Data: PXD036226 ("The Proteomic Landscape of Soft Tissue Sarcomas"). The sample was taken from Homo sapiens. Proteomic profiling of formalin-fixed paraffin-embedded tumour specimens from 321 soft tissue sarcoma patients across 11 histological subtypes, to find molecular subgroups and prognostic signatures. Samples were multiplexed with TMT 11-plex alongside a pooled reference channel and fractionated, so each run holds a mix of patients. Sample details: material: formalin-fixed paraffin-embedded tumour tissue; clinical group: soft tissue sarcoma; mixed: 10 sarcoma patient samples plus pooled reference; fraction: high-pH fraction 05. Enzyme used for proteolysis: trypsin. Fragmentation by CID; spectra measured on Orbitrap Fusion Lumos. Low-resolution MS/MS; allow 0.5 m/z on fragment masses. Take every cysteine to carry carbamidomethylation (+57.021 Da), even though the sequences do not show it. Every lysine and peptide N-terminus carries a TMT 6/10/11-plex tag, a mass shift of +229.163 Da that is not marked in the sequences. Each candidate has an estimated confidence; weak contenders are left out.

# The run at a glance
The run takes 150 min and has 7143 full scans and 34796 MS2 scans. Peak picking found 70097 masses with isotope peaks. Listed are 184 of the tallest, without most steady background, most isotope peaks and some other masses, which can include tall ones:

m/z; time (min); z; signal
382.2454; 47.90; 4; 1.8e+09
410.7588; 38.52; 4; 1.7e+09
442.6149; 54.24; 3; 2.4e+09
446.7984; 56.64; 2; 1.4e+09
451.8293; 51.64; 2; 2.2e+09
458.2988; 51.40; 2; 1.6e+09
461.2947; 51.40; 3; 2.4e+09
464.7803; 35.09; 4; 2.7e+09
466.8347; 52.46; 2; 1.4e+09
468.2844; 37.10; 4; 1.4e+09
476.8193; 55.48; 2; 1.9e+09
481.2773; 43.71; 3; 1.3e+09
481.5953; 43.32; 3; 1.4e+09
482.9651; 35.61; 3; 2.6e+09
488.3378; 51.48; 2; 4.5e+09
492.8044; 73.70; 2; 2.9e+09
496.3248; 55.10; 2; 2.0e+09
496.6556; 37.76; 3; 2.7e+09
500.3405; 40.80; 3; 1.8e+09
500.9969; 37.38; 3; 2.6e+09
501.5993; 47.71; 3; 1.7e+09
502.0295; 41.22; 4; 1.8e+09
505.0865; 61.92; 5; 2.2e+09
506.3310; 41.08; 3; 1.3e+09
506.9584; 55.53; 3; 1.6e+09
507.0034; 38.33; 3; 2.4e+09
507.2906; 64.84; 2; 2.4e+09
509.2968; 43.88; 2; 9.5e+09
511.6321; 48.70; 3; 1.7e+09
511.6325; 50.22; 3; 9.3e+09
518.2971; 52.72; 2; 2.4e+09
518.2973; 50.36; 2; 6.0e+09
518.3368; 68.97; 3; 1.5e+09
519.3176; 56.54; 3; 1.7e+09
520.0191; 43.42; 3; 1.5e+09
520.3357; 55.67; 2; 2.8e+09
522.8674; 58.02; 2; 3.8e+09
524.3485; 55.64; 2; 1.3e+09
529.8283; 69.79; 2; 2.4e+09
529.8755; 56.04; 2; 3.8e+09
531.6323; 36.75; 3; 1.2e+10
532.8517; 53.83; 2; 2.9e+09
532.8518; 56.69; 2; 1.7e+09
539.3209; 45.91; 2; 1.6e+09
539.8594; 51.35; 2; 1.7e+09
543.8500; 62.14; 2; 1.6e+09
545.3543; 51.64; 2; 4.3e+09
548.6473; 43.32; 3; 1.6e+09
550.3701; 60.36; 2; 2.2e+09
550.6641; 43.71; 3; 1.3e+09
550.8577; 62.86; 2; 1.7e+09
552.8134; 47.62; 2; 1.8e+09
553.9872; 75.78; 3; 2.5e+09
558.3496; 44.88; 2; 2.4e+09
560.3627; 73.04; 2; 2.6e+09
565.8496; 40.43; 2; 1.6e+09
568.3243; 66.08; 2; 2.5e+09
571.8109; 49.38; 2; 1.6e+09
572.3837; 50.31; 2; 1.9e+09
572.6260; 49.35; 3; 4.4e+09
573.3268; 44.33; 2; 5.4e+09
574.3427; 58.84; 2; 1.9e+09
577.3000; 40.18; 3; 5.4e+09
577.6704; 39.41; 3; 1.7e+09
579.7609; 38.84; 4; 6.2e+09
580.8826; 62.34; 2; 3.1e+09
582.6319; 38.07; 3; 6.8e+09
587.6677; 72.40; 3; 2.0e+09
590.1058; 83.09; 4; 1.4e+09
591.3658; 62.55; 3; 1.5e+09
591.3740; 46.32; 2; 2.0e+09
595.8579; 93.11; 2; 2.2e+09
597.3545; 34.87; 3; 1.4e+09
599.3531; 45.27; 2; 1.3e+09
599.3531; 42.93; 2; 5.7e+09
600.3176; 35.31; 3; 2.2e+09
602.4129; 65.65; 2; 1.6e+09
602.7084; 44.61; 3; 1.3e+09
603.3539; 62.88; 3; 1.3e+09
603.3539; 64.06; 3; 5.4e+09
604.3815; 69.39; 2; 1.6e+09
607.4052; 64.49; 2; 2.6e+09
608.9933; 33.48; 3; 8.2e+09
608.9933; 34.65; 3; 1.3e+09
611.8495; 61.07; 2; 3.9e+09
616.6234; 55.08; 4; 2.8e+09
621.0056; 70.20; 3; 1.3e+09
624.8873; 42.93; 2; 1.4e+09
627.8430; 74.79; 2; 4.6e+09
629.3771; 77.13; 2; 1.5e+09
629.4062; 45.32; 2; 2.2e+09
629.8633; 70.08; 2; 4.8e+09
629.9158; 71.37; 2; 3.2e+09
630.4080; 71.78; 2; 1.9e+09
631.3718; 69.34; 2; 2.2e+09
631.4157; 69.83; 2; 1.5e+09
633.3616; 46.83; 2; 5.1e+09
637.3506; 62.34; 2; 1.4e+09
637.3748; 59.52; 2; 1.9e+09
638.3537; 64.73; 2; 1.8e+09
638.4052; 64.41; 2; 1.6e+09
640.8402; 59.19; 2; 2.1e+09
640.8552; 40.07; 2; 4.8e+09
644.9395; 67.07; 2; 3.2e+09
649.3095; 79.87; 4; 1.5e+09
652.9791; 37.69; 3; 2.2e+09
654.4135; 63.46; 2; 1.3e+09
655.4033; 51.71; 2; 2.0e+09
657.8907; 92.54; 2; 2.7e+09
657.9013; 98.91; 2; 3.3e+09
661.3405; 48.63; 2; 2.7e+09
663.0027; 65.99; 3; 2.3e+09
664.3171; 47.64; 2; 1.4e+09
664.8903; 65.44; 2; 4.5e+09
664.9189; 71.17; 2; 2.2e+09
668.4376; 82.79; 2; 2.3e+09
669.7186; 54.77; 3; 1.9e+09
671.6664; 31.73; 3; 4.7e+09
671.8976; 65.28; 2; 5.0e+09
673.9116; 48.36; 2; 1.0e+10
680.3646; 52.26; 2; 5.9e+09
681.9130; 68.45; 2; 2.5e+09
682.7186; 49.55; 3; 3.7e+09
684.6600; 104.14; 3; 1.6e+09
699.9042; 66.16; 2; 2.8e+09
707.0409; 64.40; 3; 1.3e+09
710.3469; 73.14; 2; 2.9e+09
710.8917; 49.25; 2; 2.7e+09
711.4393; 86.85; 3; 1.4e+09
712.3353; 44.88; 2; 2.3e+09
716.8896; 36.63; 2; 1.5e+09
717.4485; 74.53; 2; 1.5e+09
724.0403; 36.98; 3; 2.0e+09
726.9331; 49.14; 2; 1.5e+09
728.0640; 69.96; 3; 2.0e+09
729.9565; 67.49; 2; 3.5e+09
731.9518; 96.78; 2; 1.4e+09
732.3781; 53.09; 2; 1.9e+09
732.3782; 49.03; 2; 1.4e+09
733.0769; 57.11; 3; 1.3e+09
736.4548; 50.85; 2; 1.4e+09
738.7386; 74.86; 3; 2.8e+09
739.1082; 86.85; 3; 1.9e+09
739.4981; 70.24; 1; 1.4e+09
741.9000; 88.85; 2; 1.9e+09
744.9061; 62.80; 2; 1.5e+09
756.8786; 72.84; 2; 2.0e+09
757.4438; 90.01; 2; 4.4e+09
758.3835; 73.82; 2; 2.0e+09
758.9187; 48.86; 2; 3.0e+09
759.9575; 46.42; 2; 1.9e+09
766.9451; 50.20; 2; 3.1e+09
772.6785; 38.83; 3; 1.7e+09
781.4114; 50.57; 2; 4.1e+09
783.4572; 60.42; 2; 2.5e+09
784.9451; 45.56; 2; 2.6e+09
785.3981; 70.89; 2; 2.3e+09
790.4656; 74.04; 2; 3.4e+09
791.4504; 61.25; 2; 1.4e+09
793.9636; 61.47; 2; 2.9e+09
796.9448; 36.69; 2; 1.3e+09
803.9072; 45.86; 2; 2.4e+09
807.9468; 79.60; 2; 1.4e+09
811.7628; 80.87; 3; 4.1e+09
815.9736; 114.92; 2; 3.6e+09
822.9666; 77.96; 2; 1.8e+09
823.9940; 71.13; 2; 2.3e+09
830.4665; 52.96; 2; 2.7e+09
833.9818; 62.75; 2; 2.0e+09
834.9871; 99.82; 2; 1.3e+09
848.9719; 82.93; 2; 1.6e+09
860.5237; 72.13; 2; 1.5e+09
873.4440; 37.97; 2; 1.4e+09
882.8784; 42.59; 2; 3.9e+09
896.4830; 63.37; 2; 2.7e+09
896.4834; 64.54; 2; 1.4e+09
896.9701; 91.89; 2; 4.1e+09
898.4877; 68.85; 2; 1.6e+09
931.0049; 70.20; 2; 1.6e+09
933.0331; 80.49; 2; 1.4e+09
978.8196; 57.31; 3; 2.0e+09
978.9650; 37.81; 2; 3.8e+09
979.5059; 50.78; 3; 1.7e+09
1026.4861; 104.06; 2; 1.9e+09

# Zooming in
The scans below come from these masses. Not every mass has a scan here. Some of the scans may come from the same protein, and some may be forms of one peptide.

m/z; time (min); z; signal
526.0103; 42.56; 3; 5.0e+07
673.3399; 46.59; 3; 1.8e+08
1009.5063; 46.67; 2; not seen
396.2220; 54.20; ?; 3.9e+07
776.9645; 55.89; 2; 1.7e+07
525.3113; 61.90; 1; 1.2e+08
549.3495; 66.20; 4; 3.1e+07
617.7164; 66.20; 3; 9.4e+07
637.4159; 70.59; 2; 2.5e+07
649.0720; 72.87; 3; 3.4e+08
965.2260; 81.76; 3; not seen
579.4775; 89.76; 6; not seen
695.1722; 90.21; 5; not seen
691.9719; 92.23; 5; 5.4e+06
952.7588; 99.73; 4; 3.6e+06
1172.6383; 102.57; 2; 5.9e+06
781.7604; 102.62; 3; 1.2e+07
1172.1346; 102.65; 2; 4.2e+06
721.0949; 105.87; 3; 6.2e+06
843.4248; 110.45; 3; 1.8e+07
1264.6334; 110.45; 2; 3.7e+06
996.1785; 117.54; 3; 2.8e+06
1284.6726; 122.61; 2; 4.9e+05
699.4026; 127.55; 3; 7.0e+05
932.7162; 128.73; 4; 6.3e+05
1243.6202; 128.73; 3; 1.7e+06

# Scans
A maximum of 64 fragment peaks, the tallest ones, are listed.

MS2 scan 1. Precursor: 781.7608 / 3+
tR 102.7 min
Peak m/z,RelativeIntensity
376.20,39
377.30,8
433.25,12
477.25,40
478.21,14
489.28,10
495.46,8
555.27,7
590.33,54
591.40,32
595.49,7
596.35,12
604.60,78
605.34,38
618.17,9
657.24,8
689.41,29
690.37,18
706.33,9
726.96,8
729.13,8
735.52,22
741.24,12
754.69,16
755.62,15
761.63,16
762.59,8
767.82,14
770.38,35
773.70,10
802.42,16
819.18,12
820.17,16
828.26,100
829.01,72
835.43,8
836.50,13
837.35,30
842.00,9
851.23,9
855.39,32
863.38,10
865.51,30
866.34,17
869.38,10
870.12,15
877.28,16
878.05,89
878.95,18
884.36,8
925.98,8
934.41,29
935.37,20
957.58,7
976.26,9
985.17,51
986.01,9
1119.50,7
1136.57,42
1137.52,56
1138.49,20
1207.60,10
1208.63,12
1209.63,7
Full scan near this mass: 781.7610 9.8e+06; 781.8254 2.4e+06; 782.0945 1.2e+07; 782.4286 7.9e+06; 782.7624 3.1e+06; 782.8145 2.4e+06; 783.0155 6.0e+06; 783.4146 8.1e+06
Interpreted peaks: {"y1": 376.20, "y2": 477.25, "y3": 590.33, "y4": 689.41, "y5": 836.50, "y8": 1207.60, "y8++": 604.60, "y13++": 884.36, "y14++": 957.58, "b4": 706.33, "b5": 835.43, "b8": 1136.57, "b12++": 828.26, "b13++": 877.28, "b14++": 934.41, "y8-H2O++": 595.49, "b11++ or y11++": 754.69, "y1 iso1": 377.30, "y2 iso1": 478.21}
Assignment: VTFEEGPFPCNFVLTK, 0.99

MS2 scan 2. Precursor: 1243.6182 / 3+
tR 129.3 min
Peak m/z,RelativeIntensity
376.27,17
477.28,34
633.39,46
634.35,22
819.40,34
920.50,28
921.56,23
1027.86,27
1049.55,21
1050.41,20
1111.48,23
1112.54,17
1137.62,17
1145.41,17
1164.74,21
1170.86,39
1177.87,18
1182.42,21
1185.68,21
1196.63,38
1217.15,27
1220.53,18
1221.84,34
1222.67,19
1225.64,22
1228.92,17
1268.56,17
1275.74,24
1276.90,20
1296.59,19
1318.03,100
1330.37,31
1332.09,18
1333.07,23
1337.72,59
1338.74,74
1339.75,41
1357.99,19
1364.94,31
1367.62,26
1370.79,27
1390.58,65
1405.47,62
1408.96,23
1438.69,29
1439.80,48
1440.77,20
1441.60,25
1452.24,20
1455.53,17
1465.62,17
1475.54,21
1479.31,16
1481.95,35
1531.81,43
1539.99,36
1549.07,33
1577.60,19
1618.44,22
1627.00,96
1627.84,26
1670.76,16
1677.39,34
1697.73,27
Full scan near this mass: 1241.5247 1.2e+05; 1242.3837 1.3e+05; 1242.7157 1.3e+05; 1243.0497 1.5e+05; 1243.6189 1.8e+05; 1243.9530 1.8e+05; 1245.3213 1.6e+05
Interpreted peaks: {"y1": 376.27, "y2": 477.28, "y4": 633.39, "y5": 819.40, "y6": 920.50, "y7": 1049.55, "y9": 1220.53, "y10": 1367.62, "y18++": 1145.41, "b9": 1225.64, "b10": 1338.74, "b24++": 1455.53, "y26-H2O++": 1618.44, "y23++ or b11": 1439.80, "y28-NH3++ or y28-H2O++": 1697.73, "y4 iso1": 634.35, "b10 iso1": 1339.75}
Assignment: SGTIFDN(+0.98)FLITNDEAYAEEFGNETWGVTK picked at isotope +1, 0.30; or SGTIFDN(+0.98)FLITN(+0.98)DEAYAEEFGNETWGVTK, 0.30; or SGTIFDN(+0.98)FLITNDEAYAEEFGN(+0.98)ETWGVTK, 0.10; or SGTIFDNFLITNDEAYAEEFGN(+0.98)ETWGVTK picked at isotope +1, 0.10

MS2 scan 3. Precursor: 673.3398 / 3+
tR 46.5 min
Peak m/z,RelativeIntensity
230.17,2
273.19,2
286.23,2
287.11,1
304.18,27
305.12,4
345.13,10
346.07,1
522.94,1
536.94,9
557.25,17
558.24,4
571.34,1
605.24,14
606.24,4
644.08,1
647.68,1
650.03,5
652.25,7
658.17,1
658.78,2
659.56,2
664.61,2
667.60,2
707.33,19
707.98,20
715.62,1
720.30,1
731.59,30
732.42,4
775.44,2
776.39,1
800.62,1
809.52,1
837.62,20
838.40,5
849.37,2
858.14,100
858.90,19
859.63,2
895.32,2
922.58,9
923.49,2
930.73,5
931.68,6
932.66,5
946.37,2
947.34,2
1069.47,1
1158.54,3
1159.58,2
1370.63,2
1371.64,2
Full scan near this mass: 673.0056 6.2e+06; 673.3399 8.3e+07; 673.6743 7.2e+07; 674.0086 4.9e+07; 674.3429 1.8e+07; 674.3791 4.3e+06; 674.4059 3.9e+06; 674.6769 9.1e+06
Interpreted peaks: {"y2": 304.18, "y4": 605.24, "y7": 946.37, "y8++": 652.25, "y10++": 731.59, "y12++": 837.62, "b1": 345.13, "b3": 557.25, "b6++": 536.94, "b8++": 650.03, "b9++": 707.33, "b11++": 858.14, "b12++": 922.58, "b3 iso1": 558.24, "y4 iso1": 606.24, "y7 iso1": 947.34}
Assignment: DPDASKPEDWDER, 0.99

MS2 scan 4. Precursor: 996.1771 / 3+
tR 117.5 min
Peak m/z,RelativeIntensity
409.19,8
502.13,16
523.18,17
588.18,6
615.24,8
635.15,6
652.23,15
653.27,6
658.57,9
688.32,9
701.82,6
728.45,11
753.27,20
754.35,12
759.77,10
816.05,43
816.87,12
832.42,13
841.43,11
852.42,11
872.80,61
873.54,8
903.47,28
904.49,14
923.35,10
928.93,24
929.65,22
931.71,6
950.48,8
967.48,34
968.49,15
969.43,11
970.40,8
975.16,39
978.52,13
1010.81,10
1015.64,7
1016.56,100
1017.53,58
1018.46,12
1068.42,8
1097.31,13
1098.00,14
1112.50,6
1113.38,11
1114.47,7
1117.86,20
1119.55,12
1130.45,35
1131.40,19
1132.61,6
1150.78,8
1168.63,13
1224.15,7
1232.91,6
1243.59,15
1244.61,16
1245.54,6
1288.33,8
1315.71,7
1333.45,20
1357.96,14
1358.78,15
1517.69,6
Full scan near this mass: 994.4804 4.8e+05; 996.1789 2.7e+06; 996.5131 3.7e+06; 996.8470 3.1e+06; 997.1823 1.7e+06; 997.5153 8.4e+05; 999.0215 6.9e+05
Interpreted peaks: {"y3": 409.19, "y4": 523.18, "y5": 652.23, "y6": 753.27, "y7": 852.42, "y8": 967.48, "y9": 1130.45, "y10": 1243.59, "b6": 832.42, "b7": 903.47, "b8": 1016.56, "b10": 1244.61, "b11": 1315.71, "b12++": 701.82, "b13": 1517.69, "b13++": 759.77, "b14++": 816.05, "b15++": 872.80, "b17++": 1010.81, "b19++": 1117.86, "b23++": 1333.45, "y5-NH3": 635.15, "y9-H2O": 1112.50, "y9-NH3": 1113.38, "y5 iso1": 653.27, "y6 iso1": 754.35, "b7 iso1": 904.49, "y8 iso1": 968.49, "b8 iso1": 1017.53, "y9-NH3 iso1": 1114.47, "y9 iso1": 1131.40, "b10 iso1": 1245.54}
Assignment: GTETTLALPMASDLLLYDVTENSM(+15.99)R, 0.99

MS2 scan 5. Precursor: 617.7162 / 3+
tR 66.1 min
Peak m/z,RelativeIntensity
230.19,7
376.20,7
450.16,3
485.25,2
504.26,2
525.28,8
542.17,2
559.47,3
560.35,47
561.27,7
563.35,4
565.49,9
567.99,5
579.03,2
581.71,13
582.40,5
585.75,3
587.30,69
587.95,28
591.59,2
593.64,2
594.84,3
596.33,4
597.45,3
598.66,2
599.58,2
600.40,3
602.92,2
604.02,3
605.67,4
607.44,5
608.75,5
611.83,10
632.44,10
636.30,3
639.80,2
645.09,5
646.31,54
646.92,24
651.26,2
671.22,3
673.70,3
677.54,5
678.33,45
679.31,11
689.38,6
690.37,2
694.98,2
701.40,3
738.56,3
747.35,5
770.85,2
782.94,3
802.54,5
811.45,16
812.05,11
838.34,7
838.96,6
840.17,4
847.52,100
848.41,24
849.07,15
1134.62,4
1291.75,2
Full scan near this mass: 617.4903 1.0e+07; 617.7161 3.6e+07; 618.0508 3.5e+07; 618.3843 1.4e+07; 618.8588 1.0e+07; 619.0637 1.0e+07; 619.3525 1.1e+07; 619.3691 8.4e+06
Interpreted peaks: nothing assigned
Assignment: unassigned

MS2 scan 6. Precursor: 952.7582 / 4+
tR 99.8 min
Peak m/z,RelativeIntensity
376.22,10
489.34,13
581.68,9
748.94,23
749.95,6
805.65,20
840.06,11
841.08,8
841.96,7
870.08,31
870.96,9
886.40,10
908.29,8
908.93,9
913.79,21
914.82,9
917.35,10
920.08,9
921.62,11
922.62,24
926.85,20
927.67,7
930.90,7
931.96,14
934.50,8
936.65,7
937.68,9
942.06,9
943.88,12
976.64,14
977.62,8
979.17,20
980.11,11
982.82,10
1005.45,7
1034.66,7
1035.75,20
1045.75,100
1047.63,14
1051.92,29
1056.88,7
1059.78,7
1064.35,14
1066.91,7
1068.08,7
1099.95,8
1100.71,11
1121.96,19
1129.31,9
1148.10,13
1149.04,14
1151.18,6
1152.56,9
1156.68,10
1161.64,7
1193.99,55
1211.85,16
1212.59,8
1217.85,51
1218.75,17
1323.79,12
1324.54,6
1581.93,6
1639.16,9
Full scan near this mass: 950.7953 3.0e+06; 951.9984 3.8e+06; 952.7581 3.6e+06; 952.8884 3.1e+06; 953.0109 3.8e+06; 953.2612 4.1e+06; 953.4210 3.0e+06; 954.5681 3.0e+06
Interpreted peaks: {"y1": 376.22, "y6": 934.50, "y13++": 870.08, "y14++": 926.85, "y15++": 982.82, "y16++": 1056.88, "y17++": 1099.95, "y18++": 1156.68, "y21+++": 886.40, "y22+++": 1005.45, "b6": 1152.56, "b9++": 748.94, "b10++": 805.65, "b12++": 922.62, "b13++": 979.17, "b14++": 1035.75, "b15++": 1064.35, "b19++": 1323.79, "b25++": 1639.16, "y16-H2O++": 1047.63}
Assignment: SE(+14.02)STFKNTEISFILGQEFDEVTADDRK, 0.55; or SESTFKNTE(+14.02)ISFILGQEFDEVTADDRK, 0.30
Too few site-determining ions to place the modification firmly.

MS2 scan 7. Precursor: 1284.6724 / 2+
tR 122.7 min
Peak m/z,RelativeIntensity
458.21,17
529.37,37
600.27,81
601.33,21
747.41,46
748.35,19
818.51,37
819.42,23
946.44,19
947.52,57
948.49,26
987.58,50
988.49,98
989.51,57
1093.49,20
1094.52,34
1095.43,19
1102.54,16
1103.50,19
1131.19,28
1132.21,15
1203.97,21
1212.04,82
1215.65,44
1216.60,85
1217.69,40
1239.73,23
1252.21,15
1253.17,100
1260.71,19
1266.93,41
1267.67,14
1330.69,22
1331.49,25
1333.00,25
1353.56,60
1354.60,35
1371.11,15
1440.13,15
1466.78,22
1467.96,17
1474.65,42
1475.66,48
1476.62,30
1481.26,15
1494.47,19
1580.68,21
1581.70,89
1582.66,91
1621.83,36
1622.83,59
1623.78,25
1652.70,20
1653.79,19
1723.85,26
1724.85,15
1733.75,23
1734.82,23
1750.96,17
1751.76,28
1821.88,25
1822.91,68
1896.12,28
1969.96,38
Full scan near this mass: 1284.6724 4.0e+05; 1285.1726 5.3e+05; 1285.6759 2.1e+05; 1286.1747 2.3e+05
Interpreted peaks: {"y9": 987.58, "y10": 1102.54, "y11": 1215.65, "y12": 1330.69, "y14": 1474.65, "y15": 1621.83, "y16": 1750.96, "y17": 1821.88, "b2": 458.21, "b3": 529.37, "b4": 600.27, "b5": 747.41, "b6": 818.51, "b7": 947.52, "b8": 1094.52, "b11": 1353.56, "b12": 1466.78, "b13": 1581.70, "b14": 1652.70, "b15": 1723.85, "y16-NH3": 1733.75, "b4 iso1": 601.33, "b5 iso1": 748.35, "b6 iso1": 819.42, "b7 iso1": 948.49, "b8 iso1": 1095.43, "b11 iso1": 1354.60, "b12 iso1": 1467.96, "y14 iso1": 1475.66, "b13 iso1": 1582.66, "b14 iso1": 1653.79, "b15 iso1": 1724.85, "y16-NH3 iso1": 1734.82}
Assignment: EVAAFAQ(+0.98)FGSDLDAATQQLLSR, 0.95

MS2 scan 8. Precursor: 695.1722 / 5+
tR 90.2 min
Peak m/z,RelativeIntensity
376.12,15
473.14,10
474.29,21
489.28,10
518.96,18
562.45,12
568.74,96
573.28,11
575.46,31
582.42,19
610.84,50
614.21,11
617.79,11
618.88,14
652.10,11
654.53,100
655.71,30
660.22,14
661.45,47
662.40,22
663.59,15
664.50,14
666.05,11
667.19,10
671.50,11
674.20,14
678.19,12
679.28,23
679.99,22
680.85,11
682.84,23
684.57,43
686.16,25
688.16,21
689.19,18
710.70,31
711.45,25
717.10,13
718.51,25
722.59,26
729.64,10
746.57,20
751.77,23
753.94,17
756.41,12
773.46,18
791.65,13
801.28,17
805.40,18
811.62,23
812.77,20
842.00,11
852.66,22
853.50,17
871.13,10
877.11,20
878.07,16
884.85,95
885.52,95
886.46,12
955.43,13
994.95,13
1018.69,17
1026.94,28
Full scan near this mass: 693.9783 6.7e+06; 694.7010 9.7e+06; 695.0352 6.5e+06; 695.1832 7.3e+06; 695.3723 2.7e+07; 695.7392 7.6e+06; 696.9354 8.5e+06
Interpreted peaks: nothing assigned
Assignment: no peptide assigned

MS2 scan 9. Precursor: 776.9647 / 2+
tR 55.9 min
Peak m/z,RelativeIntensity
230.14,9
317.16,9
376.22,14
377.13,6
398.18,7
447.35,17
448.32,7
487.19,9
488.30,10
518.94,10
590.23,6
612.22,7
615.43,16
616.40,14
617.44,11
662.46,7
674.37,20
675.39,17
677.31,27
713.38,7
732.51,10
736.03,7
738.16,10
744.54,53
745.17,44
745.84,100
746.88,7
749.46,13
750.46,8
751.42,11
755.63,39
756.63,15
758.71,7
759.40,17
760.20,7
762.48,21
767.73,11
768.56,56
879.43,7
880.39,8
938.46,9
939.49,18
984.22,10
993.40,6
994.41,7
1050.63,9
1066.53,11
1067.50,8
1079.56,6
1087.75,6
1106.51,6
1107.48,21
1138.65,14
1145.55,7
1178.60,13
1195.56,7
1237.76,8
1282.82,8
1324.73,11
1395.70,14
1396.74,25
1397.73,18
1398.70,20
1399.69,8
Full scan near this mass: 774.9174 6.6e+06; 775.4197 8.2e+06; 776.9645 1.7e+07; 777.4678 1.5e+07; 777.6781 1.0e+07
Interpreted peaks: {"y1": 376.22, "y2": 447.35, "y5": 674.37, "y7": 938.46, "y8": 1066.53, "b1": 317.16, "b3": 487.19, "b4": 615.43, "b6": 879.43, "b8": 993.40, "b9": 1106.51, "b2-H2O": 398.18, "parent-H2O++": 767.73, "y2 iso1": 448.32, "y8 iso1": 1067.50}
Assignment: SVAQYTGGIAK, 0.99

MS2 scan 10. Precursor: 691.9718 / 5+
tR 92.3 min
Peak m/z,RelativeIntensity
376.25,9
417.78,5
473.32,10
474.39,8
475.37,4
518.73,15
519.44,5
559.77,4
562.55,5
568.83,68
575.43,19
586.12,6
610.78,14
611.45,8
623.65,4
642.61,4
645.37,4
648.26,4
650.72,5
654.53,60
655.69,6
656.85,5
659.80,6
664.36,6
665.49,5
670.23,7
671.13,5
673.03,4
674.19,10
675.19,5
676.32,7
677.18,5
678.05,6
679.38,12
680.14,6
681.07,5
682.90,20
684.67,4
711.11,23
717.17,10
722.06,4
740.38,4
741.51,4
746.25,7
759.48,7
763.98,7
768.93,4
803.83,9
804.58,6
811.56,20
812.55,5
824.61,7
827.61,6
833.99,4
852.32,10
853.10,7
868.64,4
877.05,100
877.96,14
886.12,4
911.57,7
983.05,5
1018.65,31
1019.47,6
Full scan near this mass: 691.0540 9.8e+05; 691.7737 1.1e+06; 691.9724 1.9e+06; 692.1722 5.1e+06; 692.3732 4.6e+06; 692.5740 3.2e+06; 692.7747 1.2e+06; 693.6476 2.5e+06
Interpreted peaks: {"y1": 376.25, "y7++": 518.73, "y8++": 575.43, "y9++": 610.78, "y10++": 654.53, "y11++": 711.11, "y13++": 803.83, "y14++": 852.32, "y14+++": 568.83, "b14++": 811.56, "b15++": 877.05, "b18++": 1018.65}
Assignment: VADALTNAVAHVDDMPN(+0.98)ALSALSDLHAHK, 0.90; or VADALTN(+0.98)AVAHVDDMPNALSALSDLHAHK, 0.05
Too few site-determining ions to place the modification firmly.

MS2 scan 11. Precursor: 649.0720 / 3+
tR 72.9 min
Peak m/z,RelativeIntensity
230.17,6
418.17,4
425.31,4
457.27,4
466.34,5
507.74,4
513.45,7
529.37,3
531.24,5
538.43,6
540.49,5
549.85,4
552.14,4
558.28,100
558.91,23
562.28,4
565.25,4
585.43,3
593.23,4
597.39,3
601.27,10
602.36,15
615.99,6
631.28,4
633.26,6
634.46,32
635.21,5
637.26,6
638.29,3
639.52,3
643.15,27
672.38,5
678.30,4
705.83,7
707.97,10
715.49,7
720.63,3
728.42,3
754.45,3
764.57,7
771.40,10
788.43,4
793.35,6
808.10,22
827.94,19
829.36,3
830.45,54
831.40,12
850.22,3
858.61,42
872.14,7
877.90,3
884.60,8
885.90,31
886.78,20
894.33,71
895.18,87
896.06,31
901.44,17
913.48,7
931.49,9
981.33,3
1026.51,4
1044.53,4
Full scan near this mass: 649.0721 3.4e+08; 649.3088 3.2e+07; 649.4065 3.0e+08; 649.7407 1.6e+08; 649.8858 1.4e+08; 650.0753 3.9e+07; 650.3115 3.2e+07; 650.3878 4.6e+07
Interpreted peaks: {"y4": 788.43, "y5": 901.44, "y7++": 558.28, "y8++": 615.99, "y9++": 672.38, "y10++": 707.97, "y11++": 764.57, "y12++": 808.10, "b2": 418.17, "b3": 531.24, "b4": 602.36, "b5": 715.49, "b6": 830.45, "b7": 931.49, "b8": 1044.53, "y2-NH3": 529.37, "y4-NH3": 771.40, "b7-H2O": 913.48, "parent-H2O+++": 643.15, "b6 iso1": 831.40}
Assignment: TSIAIDTIINQKR(+14.02), 0.75

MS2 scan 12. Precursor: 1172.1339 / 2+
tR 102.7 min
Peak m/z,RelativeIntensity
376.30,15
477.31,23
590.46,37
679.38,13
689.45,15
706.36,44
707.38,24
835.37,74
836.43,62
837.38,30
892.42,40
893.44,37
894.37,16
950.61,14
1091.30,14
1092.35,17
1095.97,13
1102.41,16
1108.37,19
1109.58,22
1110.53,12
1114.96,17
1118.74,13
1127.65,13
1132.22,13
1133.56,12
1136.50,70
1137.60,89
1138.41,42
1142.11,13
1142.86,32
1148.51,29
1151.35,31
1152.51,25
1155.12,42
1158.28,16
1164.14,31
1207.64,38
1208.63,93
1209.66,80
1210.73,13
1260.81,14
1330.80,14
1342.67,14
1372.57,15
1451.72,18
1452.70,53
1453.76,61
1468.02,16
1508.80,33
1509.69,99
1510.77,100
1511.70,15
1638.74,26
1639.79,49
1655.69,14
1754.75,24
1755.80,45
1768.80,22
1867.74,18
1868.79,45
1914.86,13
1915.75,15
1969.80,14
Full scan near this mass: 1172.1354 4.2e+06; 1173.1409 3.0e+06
Same neutral mass as scan 1, in a different charge state and at about the same time. The peaks in common include scan 1's b4, b5, b8, y1, y2, y3, y4 and y8.
Interpreted peaks: {"y1": 376.30, "y2": 477.31, "y3": 590.46, "y4": 689.45, "y6": 950.61, "y7": 1110.53, "y8": 1207.64, "y10": 1451.72, "y11": 1508.80, "b4": 706.36, "b5": 835.37, "b6": 892.42, "b8": 1136.50, "b4 iso1": 707.38}
Assignment: VTFEEGPFPCNFVLTK, 0.99

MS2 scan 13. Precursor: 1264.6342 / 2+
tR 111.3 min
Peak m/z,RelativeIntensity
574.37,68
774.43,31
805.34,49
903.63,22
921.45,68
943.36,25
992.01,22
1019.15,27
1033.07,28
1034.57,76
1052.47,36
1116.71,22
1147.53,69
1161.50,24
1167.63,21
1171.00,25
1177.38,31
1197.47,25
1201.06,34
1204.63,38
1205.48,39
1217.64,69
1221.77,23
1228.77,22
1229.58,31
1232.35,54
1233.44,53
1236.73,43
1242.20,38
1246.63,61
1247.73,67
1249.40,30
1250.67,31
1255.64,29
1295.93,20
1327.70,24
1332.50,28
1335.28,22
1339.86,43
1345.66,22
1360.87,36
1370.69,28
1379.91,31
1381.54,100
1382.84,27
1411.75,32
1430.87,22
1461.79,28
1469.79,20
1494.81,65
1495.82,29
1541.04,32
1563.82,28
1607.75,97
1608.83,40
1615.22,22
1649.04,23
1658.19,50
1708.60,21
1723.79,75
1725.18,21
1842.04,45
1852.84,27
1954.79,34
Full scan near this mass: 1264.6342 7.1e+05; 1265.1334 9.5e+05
Interpreted peaks: {"y7": 805.34, "y12": 1381.54, "y13": 1494.81, "y14": 1607.75, "y17": 1954.79, "b3": 574.37, "b5": 774.43, "b6": 921.45, "b7": 1034.57, "b8": 1147.53, "b9": 1204.63, "b11": 1461.79, "b13": 1723.79, "b14": 1852.84, "parent-H2O++": 1255.64, "y13 iso1": 1495.82}
Assignment: NTEISFILGQEFDEVTADDR, 0.99

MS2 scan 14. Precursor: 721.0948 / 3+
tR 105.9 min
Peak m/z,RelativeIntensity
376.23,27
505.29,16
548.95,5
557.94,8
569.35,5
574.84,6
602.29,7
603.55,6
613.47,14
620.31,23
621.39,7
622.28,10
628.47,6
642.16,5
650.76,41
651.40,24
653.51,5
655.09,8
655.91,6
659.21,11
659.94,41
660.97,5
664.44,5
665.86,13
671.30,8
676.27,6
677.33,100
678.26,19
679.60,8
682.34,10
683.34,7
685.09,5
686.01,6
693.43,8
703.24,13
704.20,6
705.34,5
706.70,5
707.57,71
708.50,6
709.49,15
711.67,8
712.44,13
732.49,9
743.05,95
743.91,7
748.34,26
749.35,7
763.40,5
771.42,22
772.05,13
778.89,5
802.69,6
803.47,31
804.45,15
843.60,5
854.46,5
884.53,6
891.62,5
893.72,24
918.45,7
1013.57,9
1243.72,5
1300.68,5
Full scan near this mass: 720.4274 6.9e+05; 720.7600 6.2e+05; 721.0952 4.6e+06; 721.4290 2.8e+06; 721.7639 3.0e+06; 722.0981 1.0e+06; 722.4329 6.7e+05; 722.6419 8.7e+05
Interpreted peaks: {"y1": 376.23, "y2": 505.29, "y3": 620.31, "y4": 677.33, "y5": 748.34, "y7": 918.45, "y9++": 574.84, "b3": 569.35, "b4": 732.49, "b5": 803.47, "b7": 1013.57, "b8++": 557.94, "b9": 1243.72, "b10": 1300.68, "b10++": 650.76, "b11++": 707.57, "b12++": 743.05, "b13++": 771.42, "b15++": 893.72, "y3-H2O": 602.29, "b8-H2O++": 548.95, "b9-H2O++": 613.47, "b15-H2O++": 884.53, "b9++ or y10-H2O++": 622.28, "y3 iso1": 621.39, "y4 iso1": 678.26, "y5 iso1": 749.35, "b5 iso1": 804.45}
Assignment: LILYAPLTEGLAGDEK, 0.99

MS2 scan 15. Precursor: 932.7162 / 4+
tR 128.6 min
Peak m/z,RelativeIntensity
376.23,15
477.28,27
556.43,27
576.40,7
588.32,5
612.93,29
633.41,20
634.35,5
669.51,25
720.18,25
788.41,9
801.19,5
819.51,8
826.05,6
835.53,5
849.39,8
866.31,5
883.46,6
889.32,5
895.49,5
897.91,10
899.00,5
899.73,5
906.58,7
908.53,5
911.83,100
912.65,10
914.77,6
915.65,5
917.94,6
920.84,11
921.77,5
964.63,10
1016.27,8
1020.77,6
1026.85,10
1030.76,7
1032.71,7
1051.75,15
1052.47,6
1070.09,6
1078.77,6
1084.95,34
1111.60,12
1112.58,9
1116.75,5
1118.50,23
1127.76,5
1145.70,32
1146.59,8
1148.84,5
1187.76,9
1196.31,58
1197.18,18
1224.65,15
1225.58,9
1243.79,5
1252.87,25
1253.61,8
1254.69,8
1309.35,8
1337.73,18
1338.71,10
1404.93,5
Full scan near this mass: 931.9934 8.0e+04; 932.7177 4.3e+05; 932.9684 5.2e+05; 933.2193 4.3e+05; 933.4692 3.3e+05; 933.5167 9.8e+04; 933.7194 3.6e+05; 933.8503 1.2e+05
Interpreted peaks: {"y1": 376.23, "y2": 477.28, "y3": 576.40, "y4": 633.41, "y5": 819.51, "y13++": 849.39, "y16++": 1030.76, "y18++": 1145.70, "y19++": 1196.31, "y20++": 1252.87, "y21++": 1309.35, "b4": 588.32, "b7": 964.63, "b8": 1111.60, "b8++": 556.43, "b9": 1224.65, "b9++": 612.93, "b10": 1337.73, "b10++": 669.51, "b18++": 1116.75, "y4 iso1": 634.35, "b8 iso1": 1112.58, "b9 iso1": 1225.58, "b10 iso1": 1338.71}
Assignment: SGTIFDNFLITN(+0.98)DEAYAEEFGNETWGVTK, 0.40; or SGTIFDNFLITNDEAYAEEFGN(+0.98)ETWGVTK, 0.35
Too few site-determining ions to place the modification firmly.

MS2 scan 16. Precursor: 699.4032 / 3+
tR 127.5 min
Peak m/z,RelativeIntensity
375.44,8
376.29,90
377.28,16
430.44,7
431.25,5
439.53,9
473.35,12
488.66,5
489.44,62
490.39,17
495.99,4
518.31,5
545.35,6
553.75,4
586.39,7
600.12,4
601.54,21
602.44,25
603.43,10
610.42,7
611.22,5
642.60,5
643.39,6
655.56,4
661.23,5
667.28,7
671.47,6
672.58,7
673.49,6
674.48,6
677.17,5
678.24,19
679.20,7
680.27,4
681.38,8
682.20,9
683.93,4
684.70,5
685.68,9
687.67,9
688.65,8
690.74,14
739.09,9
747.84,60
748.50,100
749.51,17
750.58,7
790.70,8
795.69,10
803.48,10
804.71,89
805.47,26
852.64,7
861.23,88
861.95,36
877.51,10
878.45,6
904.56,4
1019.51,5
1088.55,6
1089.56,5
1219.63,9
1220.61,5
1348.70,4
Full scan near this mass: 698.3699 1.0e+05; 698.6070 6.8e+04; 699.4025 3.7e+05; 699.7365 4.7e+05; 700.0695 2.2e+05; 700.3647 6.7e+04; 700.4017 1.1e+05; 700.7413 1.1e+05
Interpreted peaks: {"y1": 376.29, "y2": 489.44, "y3": 602.44, "y4": 749.51, "y4++": 375.44, "y5++": 439.53, "y6++": 495.99, "b5": 803.48, "b6": 904.56, "b7": 1019.51, "b8++": 553.75, "b9": 1219.63, "b9++": 610.42, "b12++": 804.71, "b13++": 861.23, "b8-H2O": 1088.55, "b9-H2O++": 601.54, "b12-H2O++": 795.69, "b11-H2O++ or y11-NH3++": 739.09, "b11++ or y11++": 747.84, "y5 or y13++": 877.51, "y1 iso1": 377.28, "y2 iso1": 490.39, "y4 iso1": 750.58, "b8-H2O iso1": 1089.56, "b9 iso1": 1220.61}
Assignment: LMESITDSLQM(+15.99)LIK, 0.99

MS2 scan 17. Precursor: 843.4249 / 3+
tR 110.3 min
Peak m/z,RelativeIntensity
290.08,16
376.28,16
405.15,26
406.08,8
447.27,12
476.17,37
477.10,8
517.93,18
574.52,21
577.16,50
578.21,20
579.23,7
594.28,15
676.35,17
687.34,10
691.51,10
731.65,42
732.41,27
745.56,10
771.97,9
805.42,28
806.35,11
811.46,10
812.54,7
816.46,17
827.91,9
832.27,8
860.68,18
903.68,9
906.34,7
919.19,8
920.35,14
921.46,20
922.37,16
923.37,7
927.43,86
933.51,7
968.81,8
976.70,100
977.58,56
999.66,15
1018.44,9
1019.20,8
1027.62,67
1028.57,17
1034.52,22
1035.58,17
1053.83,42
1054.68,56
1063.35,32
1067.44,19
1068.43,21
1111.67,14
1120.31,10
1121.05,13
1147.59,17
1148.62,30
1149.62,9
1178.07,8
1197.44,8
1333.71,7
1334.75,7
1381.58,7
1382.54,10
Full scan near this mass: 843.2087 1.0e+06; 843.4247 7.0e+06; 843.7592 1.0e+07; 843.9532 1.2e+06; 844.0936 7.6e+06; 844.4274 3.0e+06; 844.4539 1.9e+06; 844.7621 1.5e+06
Same neutral mass as scan 13, in a different charge state. The peaks in common include scan 13's b7, b8, y7 and y12.
Interpreted peaks: {"y2": 290.08, "y3": 405.15, "y4": 476.17, "y5": 577.16, "y6": 676.35, "y7": 805.42, "y8": 920.35, "y9": 1067.44, "y12": 1381.58, "y12++": 691.51, "b4": 687.34, "b7": 1034.52, "b7++": 517.93, "b8": 1147.59, "b11++": 731.65, "b14++": 927.43, "b15++": 976.70, "b18++": 1120.31, "b19++": 1178.07, "y17-H2O++": 968.81, "b17-H2O++": 1053.83, "b6 or y16++": 921.46, "y3 iso1": 406.08, "y4 iso1": 477.10, "y5 iso1": 578.21, "y7 iso1": 806.35, "b7 iso1": 1035.58}
Assignment: NTEISFILGQEFDEVTADDR, 0.99

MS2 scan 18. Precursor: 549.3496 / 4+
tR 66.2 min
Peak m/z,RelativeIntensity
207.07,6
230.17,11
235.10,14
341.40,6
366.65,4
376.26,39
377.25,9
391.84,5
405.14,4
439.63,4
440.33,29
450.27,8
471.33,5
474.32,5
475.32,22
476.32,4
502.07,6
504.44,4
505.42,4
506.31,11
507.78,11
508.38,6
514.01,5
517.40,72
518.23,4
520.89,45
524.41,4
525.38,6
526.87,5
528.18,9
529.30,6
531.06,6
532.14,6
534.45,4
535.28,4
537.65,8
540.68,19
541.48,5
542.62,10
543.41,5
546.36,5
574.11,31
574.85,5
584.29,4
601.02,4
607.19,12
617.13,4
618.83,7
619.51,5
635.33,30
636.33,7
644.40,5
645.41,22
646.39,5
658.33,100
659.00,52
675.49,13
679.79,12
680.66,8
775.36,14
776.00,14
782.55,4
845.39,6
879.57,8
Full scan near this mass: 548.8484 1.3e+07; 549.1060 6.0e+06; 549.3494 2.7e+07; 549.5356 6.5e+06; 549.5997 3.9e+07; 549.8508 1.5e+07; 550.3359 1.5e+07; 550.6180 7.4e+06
Interpreted peaks: {"y1": 376.26, "y2": 475.32, "y3": 546.36, "y4": 645.41, "y5": 782.55, "y6": 879.57, "y6++": 440.33, "y8++": 675.49, "y10+++": 520.89, "b2": 506.31, "b3": 635.33, "b5": 845.39, "b7++": 658.33, "b9++": 775.36, "b9+++": 517.40, "b11+++": 574.11, "y1 iso1": 377.25, "y2 iso1": 476.32, "b3 iso1": 636.33, "y4 iso1": 646.39}
Assignment: EFEPLLKPHVAVK, 0.99

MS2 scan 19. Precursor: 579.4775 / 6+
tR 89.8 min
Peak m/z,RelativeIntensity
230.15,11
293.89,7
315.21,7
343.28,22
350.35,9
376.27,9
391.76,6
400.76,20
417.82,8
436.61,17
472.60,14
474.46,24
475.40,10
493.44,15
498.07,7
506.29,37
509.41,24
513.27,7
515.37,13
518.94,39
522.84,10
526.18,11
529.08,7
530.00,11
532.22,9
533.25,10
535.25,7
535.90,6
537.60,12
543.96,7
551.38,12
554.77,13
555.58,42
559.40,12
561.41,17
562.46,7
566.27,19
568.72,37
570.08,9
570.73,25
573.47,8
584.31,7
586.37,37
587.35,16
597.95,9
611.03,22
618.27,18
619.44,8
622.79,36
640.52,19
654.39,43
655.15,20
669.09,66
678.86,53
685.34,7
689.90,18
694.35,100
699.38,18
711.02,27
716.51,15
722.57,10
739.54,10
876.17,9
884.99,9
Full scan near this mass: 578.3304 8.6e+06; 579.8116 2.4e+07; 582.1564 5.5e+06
Compared with scan 10, this peptide measures about 16.00 Da heavier. Shared peaks include scan 10's y1, y7++, y9++, y10++, y11++ and y14+++. Shifted by that mass, divided by the ion's charge: that scan's b15++ to 884.99.
Interpreted peaks: {"y1": 376.27, "y2": 513.27, "y3": 584.31, "y5++": 417.82, "y7++": 518.94, "y9++": 611.03, "y10++": 654.39, "y11++": 711.02, "y14+++": 568.72, "y17+++": 694.35, "b3": 515.37, "b4": 586.37, "b5": 699.38, "b15++": 884.99, "b4 iso1": 587.35}
Assignment: VADALTNAVAHVDDM(+15.99)PN(+0.98)ALSALSDLHAHK, 0.60; or VADALTN(+0.98)AVAHVDDM(+15.99)PNALSALSDLHAHK, 0.20; or VADALTNAVAHVDDM(+15.99)PNALSALSDLHAHK picked at isotope +1, 0.05

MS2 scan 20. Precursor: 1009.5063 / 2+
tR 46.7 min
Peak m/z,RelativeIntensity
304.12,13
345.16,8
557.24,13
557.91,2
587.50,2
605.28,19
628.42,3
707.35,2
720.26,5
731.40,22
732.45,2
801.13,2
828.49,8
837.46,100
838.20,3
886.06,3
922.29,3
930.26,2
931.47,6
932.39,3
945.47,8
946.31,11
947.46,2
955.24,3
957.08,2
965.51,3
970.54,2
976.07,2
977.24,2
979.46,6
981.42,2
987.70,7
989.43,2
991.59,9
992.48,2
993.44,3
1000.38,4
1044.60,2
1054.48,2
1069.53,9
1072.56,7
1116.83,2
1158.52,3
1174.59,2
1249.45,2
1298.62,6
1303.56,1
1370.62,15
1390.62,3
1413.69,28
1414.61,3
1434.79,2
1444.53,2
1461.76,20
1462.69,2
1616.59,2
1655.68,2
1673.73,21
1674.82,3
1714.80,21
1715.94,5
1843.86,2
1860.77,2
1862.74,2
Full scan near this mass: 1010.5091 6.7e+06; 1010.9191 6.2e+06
Same neutral mass as scan 3, in a different charge state and at about the same time. Recurring here: scan 3's b1, b3, y2, y4, y7, y10++ and y12++.
Interpreted peaks: {"y2": 304.12, "y4": 605.28, "y5": 720.26, "y7": 946.31, "y9": 1390.62, "y10": 1461.76, "y10++": 731.40, "y12": 1673.73, "y12++": 837.46, "b1": 345.16, "b3": 557.24, "b4": 628.42, "b6": 1072.56, "b8": 1298.62, "b9": 1413.69, "b11": 1714.80, "b12": 1843.86, "y12-H2O": 1655.68, "y12-H2O++": 828.49, "parent-H2O++": 1000.38, "y7 iso1": 947.46, "b9 iso1": 1414.61, "y10 iso1": 1462.69, "y12 iso1": 1674.82, "b11 iso1": 1715.94}
Assignment: DPDASKPEDWDER, 0.99

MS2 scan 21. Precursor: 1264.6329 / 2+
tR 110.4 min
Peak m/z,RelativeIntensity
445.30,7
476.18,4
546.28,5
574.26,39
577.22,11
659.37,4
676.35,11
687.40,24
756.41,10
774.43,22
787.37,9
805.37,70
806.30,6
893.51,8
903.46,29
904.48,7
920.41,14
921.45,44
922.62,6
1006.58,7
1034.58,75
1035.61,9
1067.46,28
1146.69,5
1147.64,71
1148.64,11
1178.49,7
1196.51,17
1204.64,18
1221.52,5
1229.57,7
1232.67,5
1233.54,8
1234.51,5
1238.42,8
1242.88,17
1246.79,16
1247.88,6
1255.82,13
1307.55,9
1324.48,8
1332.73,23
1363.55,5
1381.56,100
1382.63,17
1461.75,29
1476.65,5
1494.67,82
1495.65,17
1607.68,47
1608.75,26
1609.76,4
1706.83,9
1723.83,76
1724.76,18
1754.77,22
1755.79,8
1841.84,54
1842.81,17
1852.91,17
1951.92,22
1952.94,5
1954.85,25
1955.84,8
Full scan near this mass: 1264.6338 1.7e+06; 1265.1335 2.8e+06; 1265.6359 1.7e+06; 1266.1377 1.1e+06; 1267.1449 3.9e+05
The same neutral mass as scan 17, at another charge and at about the same time. The peaks in common include scan 17's b8, y4, y5, y6, y7, y8, y9 and y12.
Interpreted peaks: {"y4": 476.18, "y5": 577.22, "y6": 676.35, "y7": 805.37, "y8": 920.41, "y9": 1067.46, "y10": 1196.51, "y11": 1324.48, "y12": 1381.56, "y13": 1494.67, "y14": 1607.68, "y15": 1754.77, "y16": 1841.84, "y17": 1954.85, "b2": 445.30, "b3": 574.26, "b4": 687.40, "b5": 774.43, "b6": 921.45, "b7": 1034.58, "b8": 1147.64, "b9": 1204.64, "b10": 1332.73, "b11": 1461.75, "b13": 1723.83, "b14": 1852.91, "b15": 1951.92, "y7-H2O": 787.37, "y10-H2O": 1178.49, "y11-NH3": 1307.55, "y12-H2O": 1363.55, "y13-H2O": 1476.65, "b5-H2O": 756.41, "b6-H2O": 903.46, "b13-NH3": 1706.83, "a3": 546.28, "a6": 893.51, "a7": 1006.58, "parent-H2O++": 1255.82, "y7 iso1": 806.30, "b6 iso1": 922.62, "b7 iso1": 1035.61, "b8 iso1": 1148.64, "y12 iso1": 1382.63, "y13 iso1": 1495.65, "b13 iso1": 1724.76, "y15 iso1": 1755.79, "y16 iso1": 1842.81, "b15 iso1": 1952.94, "y17 iso1": 1955.84}
Assignment: NTEISFILGQEFDEVTADDR, 0.99

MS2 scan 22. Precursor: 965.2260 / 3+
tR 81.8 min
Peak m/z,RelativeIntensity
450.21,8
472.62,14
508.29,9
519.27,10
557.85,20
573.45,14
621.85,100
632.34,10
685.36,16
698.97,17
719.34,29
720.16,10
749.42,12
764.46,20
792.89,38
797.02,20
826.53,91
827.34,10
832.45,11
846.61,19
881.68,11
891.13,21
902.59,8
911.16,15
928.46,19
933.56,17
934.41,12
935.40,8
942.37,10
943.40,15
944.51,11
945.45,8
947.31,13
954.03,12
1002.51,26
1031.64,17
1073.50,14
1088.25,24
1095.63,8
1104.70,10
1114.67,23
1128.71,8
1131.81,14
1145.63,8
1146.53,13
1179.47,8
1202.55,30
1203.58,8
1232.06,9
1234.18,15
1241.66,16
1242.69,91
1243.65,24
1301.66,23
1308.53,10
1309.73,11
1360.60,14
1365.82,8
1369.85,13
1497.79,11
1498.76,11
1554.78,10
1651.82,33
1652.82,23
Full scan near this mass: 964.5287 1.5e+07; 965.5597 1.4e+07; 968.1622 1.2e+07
Interpreted peaks: {"y4": 519.27, "y5": 632.34, "y6": 719.34, "y7": 832.45, "y9": 1073.50, "y10": 1202.55, "y11": 1301.66, "y13": 1497.79, "y13++": 749.42, "y14": 1554.78, "y15": 1651.82, "y15++": 826.53, "b5++": 508.29, "b6": 1114.67, "b6++": 557.85, "b7": 1242.69, "b7++": 621.85, "b9++": 698.97, "b11++": 797.02, "b12++": 846.61, "b13++": 911.16, "b16++": 1088.25, "b17++": 1131.81, "y8-NH3": 943.40, "y6 iso1": 720.16, "y10 iso1": 1203.58, "b7 iso1": 1243.65, "y13 iso1": 1498.76, "y15 iso1": 1652.82}
Assignment: EKVEAVQPGPVVELQLSLSQER, 0.99

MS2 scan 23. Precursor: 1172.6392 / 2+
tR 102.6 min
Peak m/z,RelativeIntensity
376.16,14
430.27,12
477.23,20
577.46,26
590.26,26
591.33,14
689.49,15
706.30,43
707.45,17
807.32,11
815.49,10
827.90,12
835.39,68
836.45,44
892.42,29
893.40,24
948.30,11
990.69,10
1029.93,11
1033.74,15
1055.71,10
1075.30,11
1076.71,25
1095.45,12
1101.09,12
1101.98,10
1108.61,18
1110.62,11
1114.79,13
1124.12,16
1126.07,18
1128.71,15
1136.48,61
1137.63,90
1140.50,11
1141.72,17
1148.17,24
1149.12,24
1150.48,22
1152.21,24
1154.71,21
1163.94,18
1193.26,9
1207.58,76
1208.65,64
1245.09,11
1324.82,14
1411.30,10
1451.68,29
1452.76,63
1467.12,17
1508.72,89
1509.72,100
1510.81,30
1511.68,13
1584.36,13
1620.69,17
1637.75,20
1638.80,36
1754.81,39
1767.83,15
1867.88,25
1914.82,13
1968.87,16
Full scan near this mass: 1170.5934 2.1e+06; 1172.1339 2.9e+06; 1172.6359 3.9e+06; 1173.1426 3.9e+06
Against scan 1, this peptide measures about 1.00 Da heavier. The peaks in common include that scan's b4, b5, b8, y1, y2, y3 and y4.
Interpreted peaks: {"y1": 376.16, "y2": 477.23, "y3": 590.26, "y4": 689.49, "y8": 1208.65, "y10": 1452.76, "y11": 1509.72, "y12": 1638.80, "y13": 1767.83, "y14": 1914.82, "b2": 430.27, "b3": 577.46, "b4": 706.30, "b5": 835.39, "b6": 892.42, "b8": 1136.48, "b11": 1508.72, "b13": 1754.81, "b14": 1867.88, "b15": 1968.87, "y12-H2O": 1620.69, "b12-H2O": 1637.75, "a5": 807.32, "b4 iso1": 707.45, "y11 iso1": 1510.81}
Assignment: VTFEEGPFPCN(+0.98)FVLTK, 0.90

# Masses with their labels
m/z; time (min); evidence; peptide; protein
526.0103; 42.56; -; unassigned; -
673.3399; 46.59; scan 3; DPDASKPEDWDER; CALR
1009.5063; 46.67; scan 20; DPDASKPEDWDER; CALR
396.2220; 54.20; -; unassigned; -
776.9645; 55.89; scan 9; SVAQYTGGIAK; PMPCA
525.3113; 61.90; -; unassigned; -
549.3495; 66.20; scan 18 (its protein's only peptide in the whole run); EFEPLLKPHVAVK; UAP1L1 (rests on one peptide)
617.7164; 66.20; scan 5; unassigned; -
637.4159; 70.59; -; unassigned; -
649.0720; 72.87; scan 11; TSIAIDTIINQKR(+14.02) (uncertain); ATP5F1A, if the peptide is right
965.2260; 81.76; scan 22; EKVEAVQPGPVVELQLSLSQER; SYNPO2
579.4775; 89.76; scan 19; VADALTNAVAHVDDM(+15.99)PN(+0.98)ALSALSDLHAHK (modification uncertain); HBA1 (or a close relative)
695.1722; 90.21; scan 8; unassigned; -
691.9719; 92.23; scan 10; VADALTNAVAHVDDMPN(+0.98)ALSALSDLHAHK (site uncertain); HBA1 (or a close relative)
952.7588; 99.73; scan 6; SE(+14.02)STFKNTEISFILGQEFDEVTADDRK (site uncertain); FABP4
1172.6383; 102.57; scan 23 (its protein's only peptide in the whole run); VTFEEGPFPCN(+0.98)FVLTK; CPXM1 (rests on one peptide)
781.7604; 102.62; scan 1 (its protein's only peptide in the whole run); VTFEEGPFPCNFVLTK; CPXM1 (rests on one peptide)
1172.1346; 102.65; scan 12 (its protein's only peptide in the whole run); VTFEEGPFPCNFVLTK; CPXM1 (rests on one peptide)
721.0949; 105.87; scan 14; LILYAPLTEGLAGDEK; COL14A1
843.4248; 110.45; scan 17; NTEISFILGQEFDEVTADDR; FABP4
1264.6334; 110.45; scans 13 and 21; NTEISFILGQEFDEVTADDR; FABP4
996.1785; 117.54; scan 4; GTETTLALPMASDLLLYDVTENSM(+15.99)R; COL14A1
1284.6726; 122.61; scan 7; EVAAFAQ(+0.98)FGSDLDAATQQLLSR; ATP5F1A
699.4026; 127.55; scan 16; LMESITDSLQM(+15.99)LIK; SYNPO2
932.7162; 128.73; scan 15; SGTIFDNFLITN(+0.98)DEAYAEEFGNETWGVTK (only a guess); CALR, if the peptide is right
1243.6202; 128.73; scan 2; SGTIFDN(+0.98)FLITNDEAYAEEFGNETWGVTK picked at isotope +1 (modification uncertain); CALR

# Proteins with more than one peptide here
- Scans 2, 3 and 20: 2 peptides of Calreticulin (CALR, P27797). These scans cover residues 210-222 and 323-351 of its 417 residues. Scan 15 may belong here too.
- Scans 4 and 14: 2 peptides of Collagen alpha-1(XIV) chain (COL14A1, Q05707). These scans cover residues 436-460 and 473-488 of its 1796 residues.
- Scans 6, 13, 17 and 21: 2 peptides of Fatty acid-binding protein, adipocyte (FABP4, P15090). These scans cover residues 54-80 of its 132 residues.
- Scans 16 and 22: 2 peptides of Synaptopodin-2 (SYNPO2, Q9UMS6). These scans cover residues 72-85 and 186-207 of its 1093 residues.